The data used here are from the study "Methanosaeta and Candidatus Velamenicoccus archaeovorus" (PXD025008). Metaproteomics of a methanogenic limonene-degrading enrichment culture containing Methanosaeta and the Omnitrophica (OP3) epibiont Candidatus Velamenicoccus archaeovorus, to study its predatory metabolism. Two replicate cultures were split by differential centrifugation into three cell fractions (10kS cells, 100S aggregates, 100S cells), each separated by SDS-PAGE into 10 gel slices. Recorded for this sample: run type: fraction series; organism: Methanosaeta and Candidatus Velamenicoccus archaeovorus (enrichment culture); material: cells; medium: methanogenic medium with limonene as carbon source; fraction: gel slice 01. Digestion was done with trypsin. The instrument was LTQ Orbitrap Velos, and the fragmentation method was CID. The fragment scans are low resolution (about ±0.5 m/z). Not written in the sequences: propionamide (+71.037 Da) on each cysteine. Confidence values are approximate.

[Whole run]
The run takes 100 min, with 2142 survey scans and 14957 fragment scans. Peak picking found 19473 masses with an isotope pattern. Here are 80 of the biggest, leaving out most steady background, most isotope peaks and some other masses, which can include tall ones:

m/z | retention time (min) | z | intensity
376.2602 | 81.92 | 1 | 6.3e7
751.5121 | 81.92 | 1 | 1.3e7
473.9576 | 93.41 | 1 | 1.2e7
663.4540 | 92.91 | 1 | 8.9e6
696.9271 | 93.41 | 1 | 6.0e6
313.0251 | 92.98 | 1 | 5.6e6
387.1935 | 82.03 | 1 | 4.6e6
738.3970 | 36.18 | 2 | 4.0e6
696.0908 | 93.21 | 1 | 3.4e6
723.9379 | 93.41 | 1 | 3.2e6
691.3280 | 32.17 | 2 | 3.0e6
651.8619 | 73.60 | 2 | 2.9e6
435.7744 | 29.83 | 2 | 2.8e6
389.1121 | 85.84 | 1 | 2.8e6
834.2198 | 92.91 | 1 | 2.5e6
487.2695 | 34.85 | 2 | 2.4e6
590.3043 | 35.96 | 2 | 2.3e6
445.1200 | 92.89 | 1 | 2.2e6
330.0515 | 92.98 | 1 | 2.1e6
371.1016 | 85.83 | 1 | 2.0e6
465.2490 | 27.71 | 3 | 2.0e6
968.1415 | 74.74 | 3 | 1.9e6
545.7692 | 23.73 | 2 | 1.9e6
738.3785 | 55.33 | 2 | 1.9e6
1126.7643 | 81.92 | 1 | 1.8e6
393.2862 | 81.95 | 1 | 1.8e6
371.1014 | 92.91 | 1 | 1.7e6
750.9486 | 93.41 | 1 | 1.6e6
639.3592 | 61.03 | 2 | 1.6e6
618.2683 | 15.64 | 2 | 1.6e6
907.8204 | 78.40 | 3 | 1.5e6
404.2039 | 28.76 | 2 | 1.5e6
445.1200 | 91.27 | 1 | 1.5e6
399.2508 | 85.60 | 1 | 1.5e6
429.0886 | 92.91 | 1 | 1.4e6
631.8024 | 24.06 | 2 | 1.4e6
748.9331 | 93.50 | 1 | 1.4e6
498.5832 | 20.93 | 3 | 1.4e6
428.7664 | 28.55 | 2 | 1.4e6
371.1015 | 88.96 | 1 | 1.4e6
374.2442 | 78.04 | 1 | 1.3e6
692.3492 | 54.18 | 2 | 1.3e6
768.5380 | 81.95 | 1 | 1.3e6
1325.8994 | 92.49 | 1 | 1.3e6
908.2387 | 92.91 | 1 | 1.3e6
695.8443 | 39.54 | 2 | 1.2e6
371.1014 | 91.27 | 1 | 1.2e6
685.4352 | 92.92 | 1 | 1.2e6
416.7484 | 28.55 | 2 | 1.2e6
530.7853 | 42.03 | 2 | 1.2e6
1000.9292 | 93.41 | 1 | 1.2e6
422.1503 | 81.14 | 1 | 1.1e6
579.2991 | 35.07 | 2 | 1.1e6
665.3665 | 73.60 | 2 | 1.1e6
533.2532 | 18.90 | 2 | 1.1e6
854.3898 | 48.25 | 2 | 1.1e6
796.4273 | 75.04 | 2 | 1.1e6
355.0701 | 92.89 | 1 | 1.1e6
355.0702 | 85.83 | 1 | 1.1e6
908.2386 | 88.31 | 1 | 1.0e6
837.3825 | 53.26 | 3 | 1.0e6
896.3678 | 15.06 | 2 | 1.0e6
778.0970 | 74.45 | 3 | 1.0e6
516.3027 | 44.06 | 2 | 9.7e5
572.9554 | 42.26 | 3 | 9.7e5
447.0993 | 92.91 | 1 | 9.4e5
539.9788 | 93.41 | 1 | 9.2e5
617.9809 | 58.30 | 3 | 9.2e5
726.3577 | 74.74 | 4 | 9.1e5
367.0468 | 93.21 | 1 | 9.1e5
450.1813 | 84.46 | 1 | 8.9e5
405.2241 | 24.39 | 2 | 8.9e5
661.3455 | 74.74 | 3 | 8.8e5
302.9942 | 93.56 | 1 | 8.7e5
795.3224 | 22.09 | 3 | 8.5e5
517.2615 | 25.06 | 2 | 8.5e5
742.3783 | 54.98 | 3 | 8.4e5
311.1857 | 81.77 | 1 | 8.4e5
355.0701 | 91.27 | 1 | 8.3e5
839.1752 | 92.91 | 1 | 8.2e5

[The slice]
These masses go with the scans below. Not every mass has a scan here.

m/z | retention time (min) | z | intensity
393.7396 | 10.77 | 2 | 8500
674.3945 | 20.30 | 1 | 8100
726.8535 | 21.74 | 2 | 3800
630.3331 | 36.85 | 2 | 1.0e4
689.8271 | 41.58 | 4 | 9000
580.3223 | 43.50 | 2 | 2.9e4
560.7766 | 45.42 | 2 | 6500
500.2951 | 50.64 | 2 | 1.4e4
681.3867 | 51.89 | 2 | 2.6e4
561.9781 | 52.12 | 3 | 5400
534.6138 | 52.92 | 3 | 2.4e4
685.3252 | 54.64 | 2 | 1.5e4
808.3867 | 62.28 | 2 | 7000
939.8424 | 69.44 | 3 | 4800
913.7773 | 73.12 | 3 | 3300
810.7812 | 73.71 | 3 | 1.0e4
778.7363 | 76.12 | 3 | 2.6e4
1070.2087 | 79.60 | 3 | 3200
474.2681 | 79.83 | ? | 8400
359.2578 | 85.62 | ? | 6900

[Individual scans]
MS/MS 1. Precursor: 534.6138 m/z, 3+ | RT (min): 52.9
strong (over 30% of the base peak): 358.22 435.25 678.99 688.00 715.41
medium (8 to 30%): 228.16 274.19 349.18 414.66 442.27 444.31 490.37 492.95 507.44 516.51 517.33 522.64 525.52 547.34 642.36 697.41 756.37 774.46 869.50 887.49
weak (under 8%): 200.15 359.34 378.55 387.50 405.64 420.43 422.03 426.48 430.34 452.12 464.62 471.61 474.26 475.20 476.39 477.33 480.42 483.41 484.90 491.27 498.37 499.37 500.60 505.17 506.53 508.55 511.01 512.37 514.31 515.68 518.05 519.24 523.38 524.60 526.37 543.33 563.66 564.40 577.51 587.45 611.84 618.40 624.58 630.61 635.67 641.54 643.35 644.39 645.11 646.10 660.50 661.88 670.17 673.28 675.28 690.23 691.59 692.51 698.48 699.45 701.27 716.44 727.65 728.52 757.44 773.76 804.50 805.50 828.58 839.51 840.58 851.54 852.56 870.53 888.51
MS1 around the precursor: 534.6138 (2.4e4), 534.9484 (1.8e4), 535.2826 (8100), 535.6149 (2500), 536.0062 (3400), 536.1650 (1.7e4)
Ion assignments:
ion	m/z
y7	715.41
y7++	358.22
b8-H2O++	435.25
y13++	688.00
y13-H2O++	678.99
b8++	444.31
b8-H2O	869.50
y7-H2O++	349.18
y7-H2O	697.41
y5	547.34
b7	774.46
b8	887.49
b7-H2O	756.37
y8++	414.66
y2	274.19
b9++	492.95
b2	228.16
y4	490.37
y7 M+1	716.44
b8-H2O M+1	870.53
a2	200.15
y6	618.40
y7-H2O M+1	698.48
b8 M+1	888.51
y8	828.58
b7-H2O M+1	757.44
b6	673.28
y4 M+1	491.27
Best match: NISWTATLPAGTDVR
Probability: 99%

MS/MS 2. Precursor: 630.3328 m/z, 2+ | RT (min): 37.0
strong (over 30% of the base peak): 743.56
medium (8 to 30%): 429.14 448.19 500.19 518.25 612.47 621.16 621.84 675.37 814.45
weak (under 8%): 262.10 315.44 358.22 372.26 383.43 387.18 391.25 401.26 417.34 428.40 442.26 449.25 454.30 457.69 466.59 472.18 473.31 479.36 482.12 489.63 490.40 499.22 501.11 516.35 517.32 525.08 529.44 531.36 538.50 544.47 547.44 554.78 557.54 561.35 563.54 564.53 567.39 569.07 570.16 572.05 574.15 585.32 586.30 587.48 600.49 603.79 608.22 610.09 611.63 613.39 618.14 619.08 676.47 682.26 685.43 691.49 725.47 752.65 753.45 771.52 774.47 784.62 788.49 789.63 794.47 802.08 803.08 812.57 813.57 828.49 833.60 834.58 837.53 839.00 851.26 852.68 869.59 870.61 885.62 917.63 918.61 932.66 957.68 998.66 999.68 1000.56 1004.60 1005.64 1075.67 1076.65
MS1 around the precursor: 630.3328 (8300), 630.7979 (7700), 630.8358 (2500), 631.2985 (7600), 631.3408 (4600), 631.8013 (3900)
Ion assignments:
ion	m/z
prec-H2O++	621.16
y6	675.37
y4	448.19
y7	788.49
y10++	538.50
b8	812.57
y9	1004.60
b5	472.18
y7-NH3	771.52
y8	917.63
y10	1075.67
y4 M+1	449.25
y2	262.10
y7 M+1	789.63
y5	561.35
b8 M+1	813.57
b7-NH3	682.26
y10 M+1	1076.65
y6 M+1	676.47
y8 M+1	918.61
y9 M+1	1005.64
Best match: LAASELNIGESR
Probability: 99%

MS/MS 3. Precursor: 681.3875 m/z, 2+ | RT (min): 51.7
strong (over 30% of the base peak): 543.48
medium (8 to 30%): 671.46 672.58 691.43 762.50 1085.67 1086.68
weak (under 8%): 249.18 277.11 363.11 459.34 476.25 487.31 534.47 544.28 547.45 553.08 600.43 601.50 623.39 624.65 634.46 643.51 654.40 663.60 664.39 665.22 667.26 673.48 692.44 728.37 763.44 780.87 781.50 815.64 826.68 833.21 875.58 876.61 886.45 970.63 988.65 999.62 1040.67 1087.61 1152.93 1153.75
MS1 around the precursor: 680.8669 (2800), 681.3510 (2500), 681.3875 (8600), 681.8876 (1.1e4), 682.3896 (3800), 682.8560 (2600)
Ion assignments:
ion	m/z
y11++	543.48
y11	1085.67
y11 M+1	1086.68
y7	691.43
b6	671.46
y8	762.50
b5	600.43
y9	875.58
y7 M+1	692.44
a2	249.18
b2	277.11
b10	999.62
y8 M+1	763.44
y9 M+1	876.61
b7	728.37
y6	634.46
y11-H2O++	534.47
y4	476.25
b5 M+1	601.50
Best match: LYPIIAGSALTDK
Probability: 99%

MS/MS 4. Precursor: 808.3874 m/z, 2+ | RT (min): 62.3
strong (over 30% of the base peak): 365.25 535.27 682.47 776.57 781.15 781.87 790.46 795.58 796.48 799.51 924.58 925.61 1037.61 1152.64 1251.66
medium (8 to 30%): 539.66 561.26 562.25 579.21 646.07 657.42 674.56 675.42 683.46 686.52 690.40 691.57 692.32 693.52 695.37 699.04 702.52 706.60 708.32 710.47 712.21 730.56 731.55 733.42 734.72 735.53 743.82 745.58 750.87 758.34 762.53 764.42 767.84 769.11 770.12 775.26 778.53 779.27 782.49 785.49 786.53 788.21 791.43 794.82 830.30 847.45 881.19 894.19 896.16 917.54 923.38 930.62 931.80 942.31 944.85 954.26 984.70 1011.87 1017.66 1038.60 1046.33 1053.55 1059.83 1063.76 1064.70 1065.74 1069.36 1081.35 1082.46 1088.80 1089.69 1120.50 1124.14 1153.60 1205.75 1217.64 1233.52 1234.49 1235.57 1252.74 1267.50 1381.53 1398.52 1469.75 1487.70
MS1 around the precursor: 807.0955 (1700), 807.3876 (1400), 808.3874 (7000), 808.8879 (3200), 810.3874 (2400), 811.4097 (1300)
Ion assignments:
ion	m/z
y8	924.58
b11	1251.66
y5	535.27
y10	1152.64
y6	682.47
y9	1037.61
y7	795.58
prec-H2O++	799.51
y3	365.25
y8 M+1	925.61
b9	1081.35
b5	579.21
b13	1469.75
b11 M+1	1252.74
y9 M+1	1038.60
b6	692.32
y10 M+1	1153.60
b11-NH3	1234.49
b9 M+1	1082.46
y12++	691.57
y6 M+1	683.46
b5-NH3	562.25
b11-NH3 M+1	1235.57
b12	1398.52
b5-H2O	561.26
b6 M+1	693.52
b11-H2O	1233.52
y12 or b12-NH3	1381.53
b10-H2O	1120.50
y11	1267.50
Best match: FSNDDIELM(ox)GIFAK
Probability: 99%

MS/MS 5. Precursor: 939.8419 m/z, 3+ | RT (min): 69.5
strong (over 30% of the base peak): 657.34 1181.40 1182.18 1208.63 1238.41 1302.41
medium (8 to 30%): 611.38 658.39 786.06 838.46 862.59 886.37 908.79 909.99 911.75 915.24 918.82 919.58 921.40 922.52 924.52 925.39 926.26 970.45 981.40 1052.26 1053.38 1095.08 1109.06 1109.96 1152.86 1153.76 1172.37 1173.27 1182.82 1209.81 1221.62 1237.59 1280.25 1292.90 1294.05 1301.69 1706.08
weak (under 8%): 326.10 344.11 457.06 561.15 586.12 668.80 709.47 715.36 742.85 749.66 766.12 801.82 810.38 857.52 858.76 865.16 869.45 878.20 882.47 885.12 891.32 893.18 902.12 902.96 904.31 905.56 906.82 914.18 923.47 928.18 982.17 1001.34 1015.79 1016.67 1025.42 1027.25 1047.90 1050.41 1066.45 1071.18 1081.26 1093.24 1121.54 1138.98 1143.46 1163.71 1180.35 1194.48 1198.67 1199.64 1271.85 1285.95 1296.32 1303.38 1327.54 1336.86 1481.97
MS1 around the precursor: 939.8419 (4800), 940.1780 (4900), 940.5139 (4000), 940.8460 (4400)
Ion assignments: no ion series assigned
Best match: unknown

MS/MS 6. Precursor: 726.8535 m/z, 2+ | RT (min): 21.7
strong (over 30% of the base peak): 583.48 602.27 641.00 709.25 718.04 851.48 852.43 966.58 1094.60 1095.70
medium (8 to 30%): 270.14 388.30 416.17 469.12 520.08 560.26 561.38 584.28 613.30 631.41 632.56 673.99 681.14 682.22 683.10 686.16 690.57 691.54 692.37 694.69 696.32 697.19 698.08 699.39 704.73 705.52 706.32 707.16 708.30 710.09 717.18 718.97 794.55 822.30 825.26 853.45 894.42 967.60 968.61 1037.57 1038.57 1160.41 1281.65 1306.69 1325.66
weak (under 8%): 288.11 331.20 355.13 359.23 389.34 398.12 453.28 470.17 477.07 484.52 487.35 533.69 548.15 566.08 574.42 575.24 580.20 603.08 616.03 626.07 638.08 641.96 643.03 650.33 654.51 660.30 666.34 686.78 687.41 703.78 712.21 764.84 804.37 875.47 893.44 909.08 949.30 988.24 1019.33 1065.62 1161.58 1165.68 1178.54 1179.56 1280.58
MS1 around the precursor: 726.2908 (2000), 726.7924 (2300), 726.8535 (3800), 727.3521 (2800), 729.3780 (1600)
Ion assignments:
ion	m/z
y12++	583.48
y8	851.48
prec-H2O++	718.04
y13++	641.00
y11	1094.60
y9	966.58
y8 M+1	852.43
b7	602.27
y11 M+1	1095.70
y3	388.30
y14++	691.54
y9 M+1	967.60
y10	1037.57
y5	560.26
y6	631.41
y7	794.55
y10 M+1	1038.57
b9	822.30
b14	1306.69
b3-H2O	270.14
b5	416.17
y5 M+1	561.38
y13 M+1	1281.65
y13	1280.58
b9-H2O	804.37
b3	288.11
y12	1165.68
b6	487.35
b10	893.44
b13	1178.54
a4	331.20
b10-H2O	875.47
b4	359.23
b7 M+1	603.08
b5-H2O	398.12
b13 M+1	1179.56
y3 M+1	389.34
Best match: ATDAGADGYAGDIKK
Probability: 99%

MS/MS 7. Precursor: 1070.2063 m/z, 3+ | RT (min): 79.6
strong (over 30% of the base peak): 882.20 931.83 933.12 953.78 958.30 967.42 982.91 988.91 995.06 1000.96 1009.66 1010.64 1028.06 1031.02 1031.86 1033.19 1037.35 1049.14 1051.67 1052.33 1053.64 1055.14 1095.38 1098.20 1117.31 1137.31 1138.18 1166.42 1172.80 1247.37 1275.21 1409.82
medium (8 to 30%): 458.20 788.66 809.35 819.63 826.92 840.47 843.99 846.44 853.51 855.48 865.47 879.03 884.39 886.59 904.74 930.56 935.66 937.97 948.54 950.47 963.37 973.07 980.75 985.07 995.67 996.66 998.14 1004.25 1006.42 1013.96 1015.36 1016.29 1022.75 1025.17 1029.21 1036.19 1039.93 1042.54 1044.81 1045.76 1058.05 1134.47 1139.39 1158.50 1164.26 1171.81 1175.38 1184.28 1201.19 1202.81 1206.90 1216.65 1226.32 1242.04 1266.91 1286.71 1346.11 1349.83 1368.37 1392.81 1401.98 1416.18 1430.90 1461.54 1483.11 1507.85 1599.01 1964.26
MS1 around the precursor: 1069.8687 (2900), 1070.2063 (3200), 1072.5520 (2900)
Ion assignments: no ion series assigned
Best match: no confident match

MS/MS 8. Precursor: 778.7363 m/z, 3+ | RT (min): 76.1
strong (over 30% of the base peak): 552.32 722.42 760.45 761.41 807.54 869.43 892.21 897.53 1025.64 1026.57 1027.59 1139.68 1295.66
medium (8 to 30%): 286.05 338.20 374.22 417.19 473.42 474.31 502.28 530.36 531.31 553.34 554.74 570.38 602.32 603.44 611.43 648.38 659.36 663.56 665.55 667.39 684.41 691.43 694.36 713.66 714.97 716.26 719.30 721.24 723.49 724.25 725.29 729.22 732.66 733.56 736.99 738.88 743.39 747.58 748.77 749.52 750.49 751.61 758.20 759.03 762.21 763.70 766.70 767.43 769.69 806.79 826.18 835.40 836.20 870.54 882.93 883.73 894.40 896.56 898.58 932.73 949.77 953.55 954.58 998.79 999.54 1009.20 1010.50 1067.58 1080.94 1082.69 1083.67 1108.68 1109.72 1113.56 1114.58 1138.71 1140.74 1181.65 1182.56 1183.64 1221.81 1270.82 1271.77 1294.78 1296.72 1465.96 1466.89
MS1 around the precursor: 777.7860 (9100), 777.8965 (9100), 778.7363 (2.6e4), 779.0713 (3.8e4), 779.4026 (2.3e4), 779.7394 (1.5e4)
Ion assignments:
ion	m/z
y6	722.42
y4	552.32
b17++	892.21
y7	869.43
b16++	835.40
y14++	826.18
y5	665.55
y15++ or b17-H2O++	882.93
b11	1108.68
y16++	932.73
y6 M+1	723.49
b14++	733.56
y9	1113.56
b12	1221.81
y7 M+1	870.54
b12++	611.43
b6	570.38
b7	684.41
b11 M+1	1109.72
y19++	1067.58
b18++	949.77
y11++	663.56
y2	338.20
y9 M+1	1114.58
y5-NH3	648.38
b7-NH3	667.39
Best match: SLGNVVNPLDVIDEFGIDVYR
Probability: 99%

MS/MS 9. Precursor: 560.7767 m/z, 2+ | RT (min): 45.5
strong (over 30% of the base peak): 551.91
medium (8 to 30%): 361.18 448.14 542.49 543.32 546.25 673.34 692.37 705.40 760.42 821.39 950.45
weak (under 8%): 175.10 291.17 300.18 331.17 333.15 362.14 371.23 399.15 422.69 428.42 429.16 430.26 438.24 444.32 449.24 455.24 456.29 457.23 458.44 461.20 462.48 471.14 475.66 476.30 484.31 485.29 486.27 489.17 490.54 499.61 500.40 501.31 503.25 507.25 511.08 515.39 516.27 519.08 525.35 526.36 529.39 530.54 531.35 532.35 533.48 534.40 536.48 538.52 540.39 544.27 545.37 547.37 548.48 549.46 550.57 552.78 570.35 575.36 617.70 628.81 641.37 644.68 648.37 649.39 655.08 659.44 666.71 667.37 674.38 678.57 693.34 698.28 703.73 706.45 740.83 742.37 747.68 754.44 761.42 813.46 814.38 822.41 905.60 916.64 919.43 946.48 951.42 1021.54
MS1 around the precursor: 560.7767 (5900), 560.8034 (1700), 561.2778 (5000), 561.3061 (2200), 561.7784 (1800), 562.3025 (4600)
Ion assignments:
ion	m/z
prec-H2O++	551.91
y4-H2O	543.32
y3	448.14
b7	760.42
b6	673.34
y7	950.45
y2	361.18
y6	821.39
y5	692.37
y3 M+1	449.24
y7 M+1	951.42
b4	429.16
b7 M+1	761.42
y5 M+1	693.34
y6 M+1	822.41
b7-H2O	742.37
b8	946.48
b3	300.18
y2 M+1	362.14
Best match: VAEEMISWR
Probability: 99%

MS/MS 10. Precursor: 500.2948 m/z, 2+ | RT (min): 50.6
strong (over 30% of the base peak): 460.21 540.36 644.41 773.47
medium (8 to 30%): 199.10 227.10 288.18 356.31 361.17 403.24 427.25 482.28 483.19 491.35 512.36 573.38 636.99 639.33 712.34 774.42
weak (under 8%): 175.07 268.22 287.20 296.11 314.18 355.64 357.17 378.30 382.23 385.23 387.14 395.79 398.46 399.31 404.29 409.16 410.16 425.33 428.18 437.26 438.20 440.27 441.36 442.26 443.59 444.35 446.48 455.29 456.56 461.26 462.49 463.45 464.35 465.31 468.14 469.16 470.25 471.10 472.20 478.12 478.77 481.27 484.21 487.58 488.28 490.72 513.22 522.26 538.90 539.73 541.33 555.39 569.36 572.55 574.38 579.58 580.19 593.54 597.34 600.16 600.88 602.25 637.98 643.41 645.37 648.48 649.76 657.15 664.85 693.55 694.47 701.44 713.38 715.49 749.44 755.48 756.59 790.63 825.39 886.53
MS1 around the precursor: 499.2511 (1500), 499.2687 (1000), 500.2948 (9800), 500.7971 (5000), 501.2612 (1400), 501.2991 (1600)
Ion assignments:
ion	m/z
y7	773.47
y4	460.21
b5	540.36
y6	644.41
y5	573.38
b2	227.10
b4	427.25
y7 M+1	774.42
a2	199.10
prec-H2O++	491.35
y2	288.18
b7	712.34
b3	356.31
a5	512.36
y3	403.24
y4 M+1	461.26
b5 M+1	541.33
b6	597.34
b5-H2O	522.26
y6 M+1	645.37
y5 M+1	574.38
b8	825.39
b4 M+1	428.18
y8	886.53
b4-H2O	409.16
y5++	287.20
y1	175.07
b7 M+1	713.38
a4	399.31
y3 M+1	404.29
b3 M+1	357.17
Best match: LLEAIGDLR
Probability: 99%

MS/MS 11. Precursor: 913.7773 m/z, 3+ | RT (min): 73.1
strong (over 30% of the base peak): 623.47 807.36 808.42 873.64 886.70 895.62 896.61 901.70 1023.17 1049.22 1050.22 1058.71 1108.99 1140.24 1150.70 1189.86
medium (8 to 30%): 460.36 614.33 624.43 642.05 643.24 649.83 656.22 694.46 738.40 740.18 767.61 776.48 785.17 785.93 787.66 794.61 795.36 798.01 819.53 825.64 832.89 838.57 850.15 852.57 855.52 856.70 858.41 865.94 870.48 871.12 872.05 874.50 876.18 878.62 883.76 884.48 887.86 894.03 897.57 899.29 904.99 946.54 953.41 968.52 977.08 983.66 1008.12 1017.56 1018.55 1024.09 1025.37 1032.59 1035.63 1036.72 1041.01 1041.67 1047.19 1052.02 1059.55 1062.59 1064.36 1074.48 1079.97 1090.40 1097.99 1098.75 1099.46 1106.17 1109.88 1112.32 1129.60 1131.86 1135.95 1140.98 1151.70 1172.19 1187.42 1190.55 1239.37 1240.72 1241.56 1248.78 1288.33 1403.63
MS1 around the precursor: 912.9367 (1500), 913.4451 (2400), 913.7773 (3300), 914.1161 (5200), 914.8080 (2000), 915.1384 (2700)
Ion assignments:
ion	m/z
y20++	1049.22
b20++	1058.71
b22++	1189.86
y10	1150.70
b21++	1140.24
y5	623.47
b19++	1023.17
b8	873.64
y7	807.36
y18++	977.08
y21++	1098.75
y10 M+1	1151.70
b16++	852.57
y9	1035.63
b8 M+1	874.50
b10	1074.48
y6	694.46
b14++	738.40
y4	460.36
Best match: NWNQVGSSNSNATDIDLDLAYVTLK via the M+1 peak
Probability: 45%
Alternative assignments: N(deam)WNQVGSSNSNATDIDLDLAYVTLK (prob. 20%); NWN(deam)QVGSSNSNATDIDLDLAYVTLK (prob. 10%)

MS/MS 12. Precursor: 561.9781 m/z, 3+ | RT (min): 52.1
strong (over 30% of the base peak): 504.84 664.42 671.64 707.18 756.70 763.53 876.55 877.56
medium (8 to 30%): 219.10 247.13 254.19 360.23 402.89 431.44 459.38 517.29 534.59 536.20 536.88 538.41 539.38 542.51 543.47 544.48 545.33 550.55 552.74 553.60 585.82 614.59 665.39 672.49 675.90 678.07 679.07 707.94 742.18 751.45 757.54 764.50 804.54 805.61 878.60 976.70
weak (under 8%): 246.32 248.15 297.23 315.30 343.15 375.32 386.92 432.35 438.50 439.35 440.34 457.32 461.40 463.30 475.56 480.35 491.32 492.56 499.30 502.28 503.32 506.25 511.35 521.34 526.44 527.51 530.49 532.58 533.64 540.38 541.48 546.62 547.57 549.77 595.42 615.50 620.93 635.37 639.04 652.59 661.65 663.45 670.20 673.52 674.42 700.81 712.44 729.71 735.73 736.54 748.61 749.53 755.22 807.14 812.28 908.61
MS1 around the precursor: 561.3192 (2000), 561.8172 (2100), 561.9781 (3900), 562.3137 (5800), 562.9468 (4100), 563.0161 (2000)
Ion assignments:
ion	m/z
y14++	756.70
y13++ or y5	707.18
y12++	671.64
y14+++	504.84
y7++	459.38
y6	804.54
y11++ or b13++	614.59
y9++	536.20
y15+++ or b6-H2O	538.41
y6 M+1	805.61
b14-H2O++	679.07
y6++	402.89
b3-H2O	254.19
b4	343.15
Best match: ATVANVGPGLPHIFYK
Probability: 99%

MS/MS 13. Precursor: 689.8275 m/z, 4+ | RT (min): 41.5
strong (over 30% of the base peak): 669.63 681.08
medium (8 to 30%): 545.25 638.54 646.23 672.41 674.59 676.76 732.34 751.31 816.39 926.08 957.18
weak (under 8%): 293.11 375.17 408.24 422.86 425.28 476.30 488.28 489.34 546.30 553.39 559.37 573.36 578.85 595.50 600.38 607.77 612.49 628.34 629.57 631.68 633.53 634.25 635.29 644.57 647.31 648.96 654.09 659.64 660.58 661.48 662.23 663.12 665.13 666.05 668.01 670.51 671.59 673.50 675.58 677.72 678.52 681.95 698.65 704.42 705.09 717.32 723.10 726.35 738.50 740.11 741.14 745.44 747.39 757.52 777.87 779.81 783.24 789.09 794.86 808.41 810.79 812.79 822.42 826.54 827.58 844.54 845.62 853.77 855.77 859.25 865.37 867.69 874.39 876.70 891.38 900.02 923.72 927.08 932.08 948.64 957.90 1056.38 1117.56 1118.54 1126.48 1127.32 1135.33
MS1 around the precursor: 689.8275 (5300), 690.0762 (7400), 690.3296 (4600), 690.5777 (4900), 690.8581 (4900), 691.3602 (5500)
Ion assignments:
ion	m/z
b15++	957.18
b18-H2O+++ or b18-NH3+++	732.34
y6	646.23
y5	545.25
b15+++	638.54
y13-H2O++ or b19-H2O+++	751.31
y8	844.54
y3	375.17
y6 M+1	647.31
y7	747.39
y5 M+1	546.30
y4	488.28
b2	293.11
b3	408.24
Best match: YEDIKENITMREEM(ox)NPTTGIAER
Probability: 65%
Alternative assignments: YEDIKENITM(ox)REEMNPTTGIAER (prob. 30%)

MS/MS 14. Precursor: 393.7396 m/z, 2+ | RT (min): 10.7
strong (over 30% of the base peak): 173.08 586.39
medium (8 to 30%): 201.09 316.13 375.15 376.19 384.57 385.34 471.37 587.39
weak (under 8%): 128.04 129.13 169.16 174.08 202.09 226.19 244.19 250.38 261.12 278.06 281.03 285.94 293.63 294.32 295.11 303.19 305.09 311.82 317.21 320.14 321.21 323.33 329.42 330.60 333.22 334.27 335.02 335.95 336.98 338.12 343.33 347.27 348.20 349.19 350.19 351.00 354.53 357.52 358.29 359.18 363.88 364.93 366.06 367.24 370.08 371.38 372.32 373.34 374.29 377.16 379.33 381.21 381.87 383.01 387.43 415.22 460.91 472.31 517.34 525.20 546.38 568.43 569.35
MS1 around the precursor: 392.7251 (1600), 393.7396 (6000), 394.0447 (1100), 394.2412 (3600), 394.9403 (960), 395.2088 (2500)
Ion assignments:
ion	m/z
y5	586.39
a2	173.08
y5 M+1	587.39
prec-H2O++	384.57
b2	201.09
y4	471.37
b3	316.13
y5-H2O	568.43
y3	372.32
y2	244.19
b4	415.22
y4 M+1	472.31
y3 M+1	373.34
Best match: SIDVKPK
Probability: 99%

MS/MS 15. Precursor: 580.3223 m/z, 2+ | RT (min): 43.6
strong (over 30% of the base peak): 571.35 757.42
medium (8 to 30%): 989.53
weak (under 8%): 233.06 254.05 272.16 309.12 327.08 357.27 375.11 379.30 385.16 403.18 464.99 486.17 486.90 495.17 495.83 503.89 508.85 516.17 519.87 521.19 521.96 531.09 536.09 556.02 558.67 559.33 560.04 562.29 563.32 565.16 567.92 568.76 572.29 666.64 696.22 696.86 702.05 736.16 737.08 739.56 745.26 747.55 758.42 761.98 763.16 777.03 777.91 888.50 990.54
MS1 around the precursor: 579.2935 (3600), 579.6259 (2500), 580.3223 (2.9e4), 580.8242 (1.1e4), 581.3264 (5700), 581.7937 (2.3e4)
Ion assignments:
ion	m/z
prec-H2O++	571.35
y7	757.42
y9	989.53
y9++	495.17
y8	888.50
b4-H2O	385.16
y7 M+1	758.42
b4	403.18
b3	272.16
y9 M+1	990.54
y7++	379.30
Best match: VATMPTILGEK
Probability: 99%

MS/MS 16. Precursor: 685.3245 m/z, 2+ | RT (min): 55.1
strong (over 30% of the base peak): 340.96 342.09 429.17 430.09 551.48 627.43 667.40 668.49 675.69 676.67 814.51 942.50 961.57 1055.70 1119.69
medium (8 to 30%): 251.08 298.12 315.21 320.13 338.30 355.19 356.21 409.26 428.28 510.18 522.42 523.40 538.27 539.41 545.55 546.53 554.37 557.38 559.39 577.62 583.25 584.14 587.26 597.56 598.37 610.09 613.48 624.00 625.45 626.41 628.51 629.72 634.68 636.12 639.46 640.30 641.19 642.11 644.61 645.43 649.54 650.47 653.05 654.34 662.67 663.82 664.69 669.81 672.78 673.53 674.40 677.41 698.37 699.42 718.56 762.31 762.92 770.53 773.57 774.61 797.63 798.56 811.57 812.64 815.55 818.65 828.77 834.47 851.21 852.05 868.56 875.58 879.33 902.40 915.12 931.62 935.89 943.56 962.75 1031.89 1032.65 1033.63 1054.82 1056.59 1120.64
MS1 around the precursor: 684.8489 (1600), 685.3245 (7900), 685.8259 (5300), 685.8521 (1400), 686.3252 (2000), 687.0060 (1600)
Ion assignments:
ion	m/z
b6-H2O	667.40
prec-H2O++	676.67
y7	961.57
y6	814.51
y9	1119.69
b4 or y3	409.26
y7 M+1	962.75
y4	522.42
y8 or b9	1032.65
y2 or b3	338.30
y6 M+1	815.55
y9 M+1	1120.64
y4 M+1	523.40
b5-H2O	538.27
Best match: YSSAFEYLAYR
Probability: 98%

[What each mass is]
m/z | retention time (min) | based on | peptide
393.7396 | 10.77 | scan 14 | SIDVKPK
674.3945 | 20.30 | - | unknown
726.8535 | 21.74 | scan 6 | ATDAGADGYAGDIKK
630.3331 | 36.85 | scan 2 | LAASELNIGESR
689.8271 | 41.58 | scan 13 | YEDIKENITMREEM(ox)NPTTGIAER (site uncertain)
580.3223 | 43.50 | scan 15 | VATMPTILGEK
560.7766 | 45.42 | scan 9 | VAEEMISWR
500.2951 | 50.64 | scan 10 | LLEAIGDLR
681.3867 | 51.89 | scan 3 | LYPIIAGSALTDK
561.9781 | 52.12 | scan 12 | ATVANVGPGLPHIFYK
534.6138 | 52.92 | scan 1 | NISWTATLPAGTDVR
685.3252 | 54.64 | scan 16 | YSSAFEYLAYR
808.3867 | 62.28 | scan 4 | FSNDDIELM(ox)GIFAK
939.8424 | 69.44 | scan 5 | unknown
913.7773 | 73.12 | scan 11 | NWNQVGSSNSNATDIDLDLAYVTLK via the M+1 peak (only a guess)
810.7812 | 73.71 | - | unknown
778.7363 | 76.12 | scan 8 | SLGNVVNPLDVIDEFGIDVYR
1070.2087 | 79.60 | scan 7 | unknown
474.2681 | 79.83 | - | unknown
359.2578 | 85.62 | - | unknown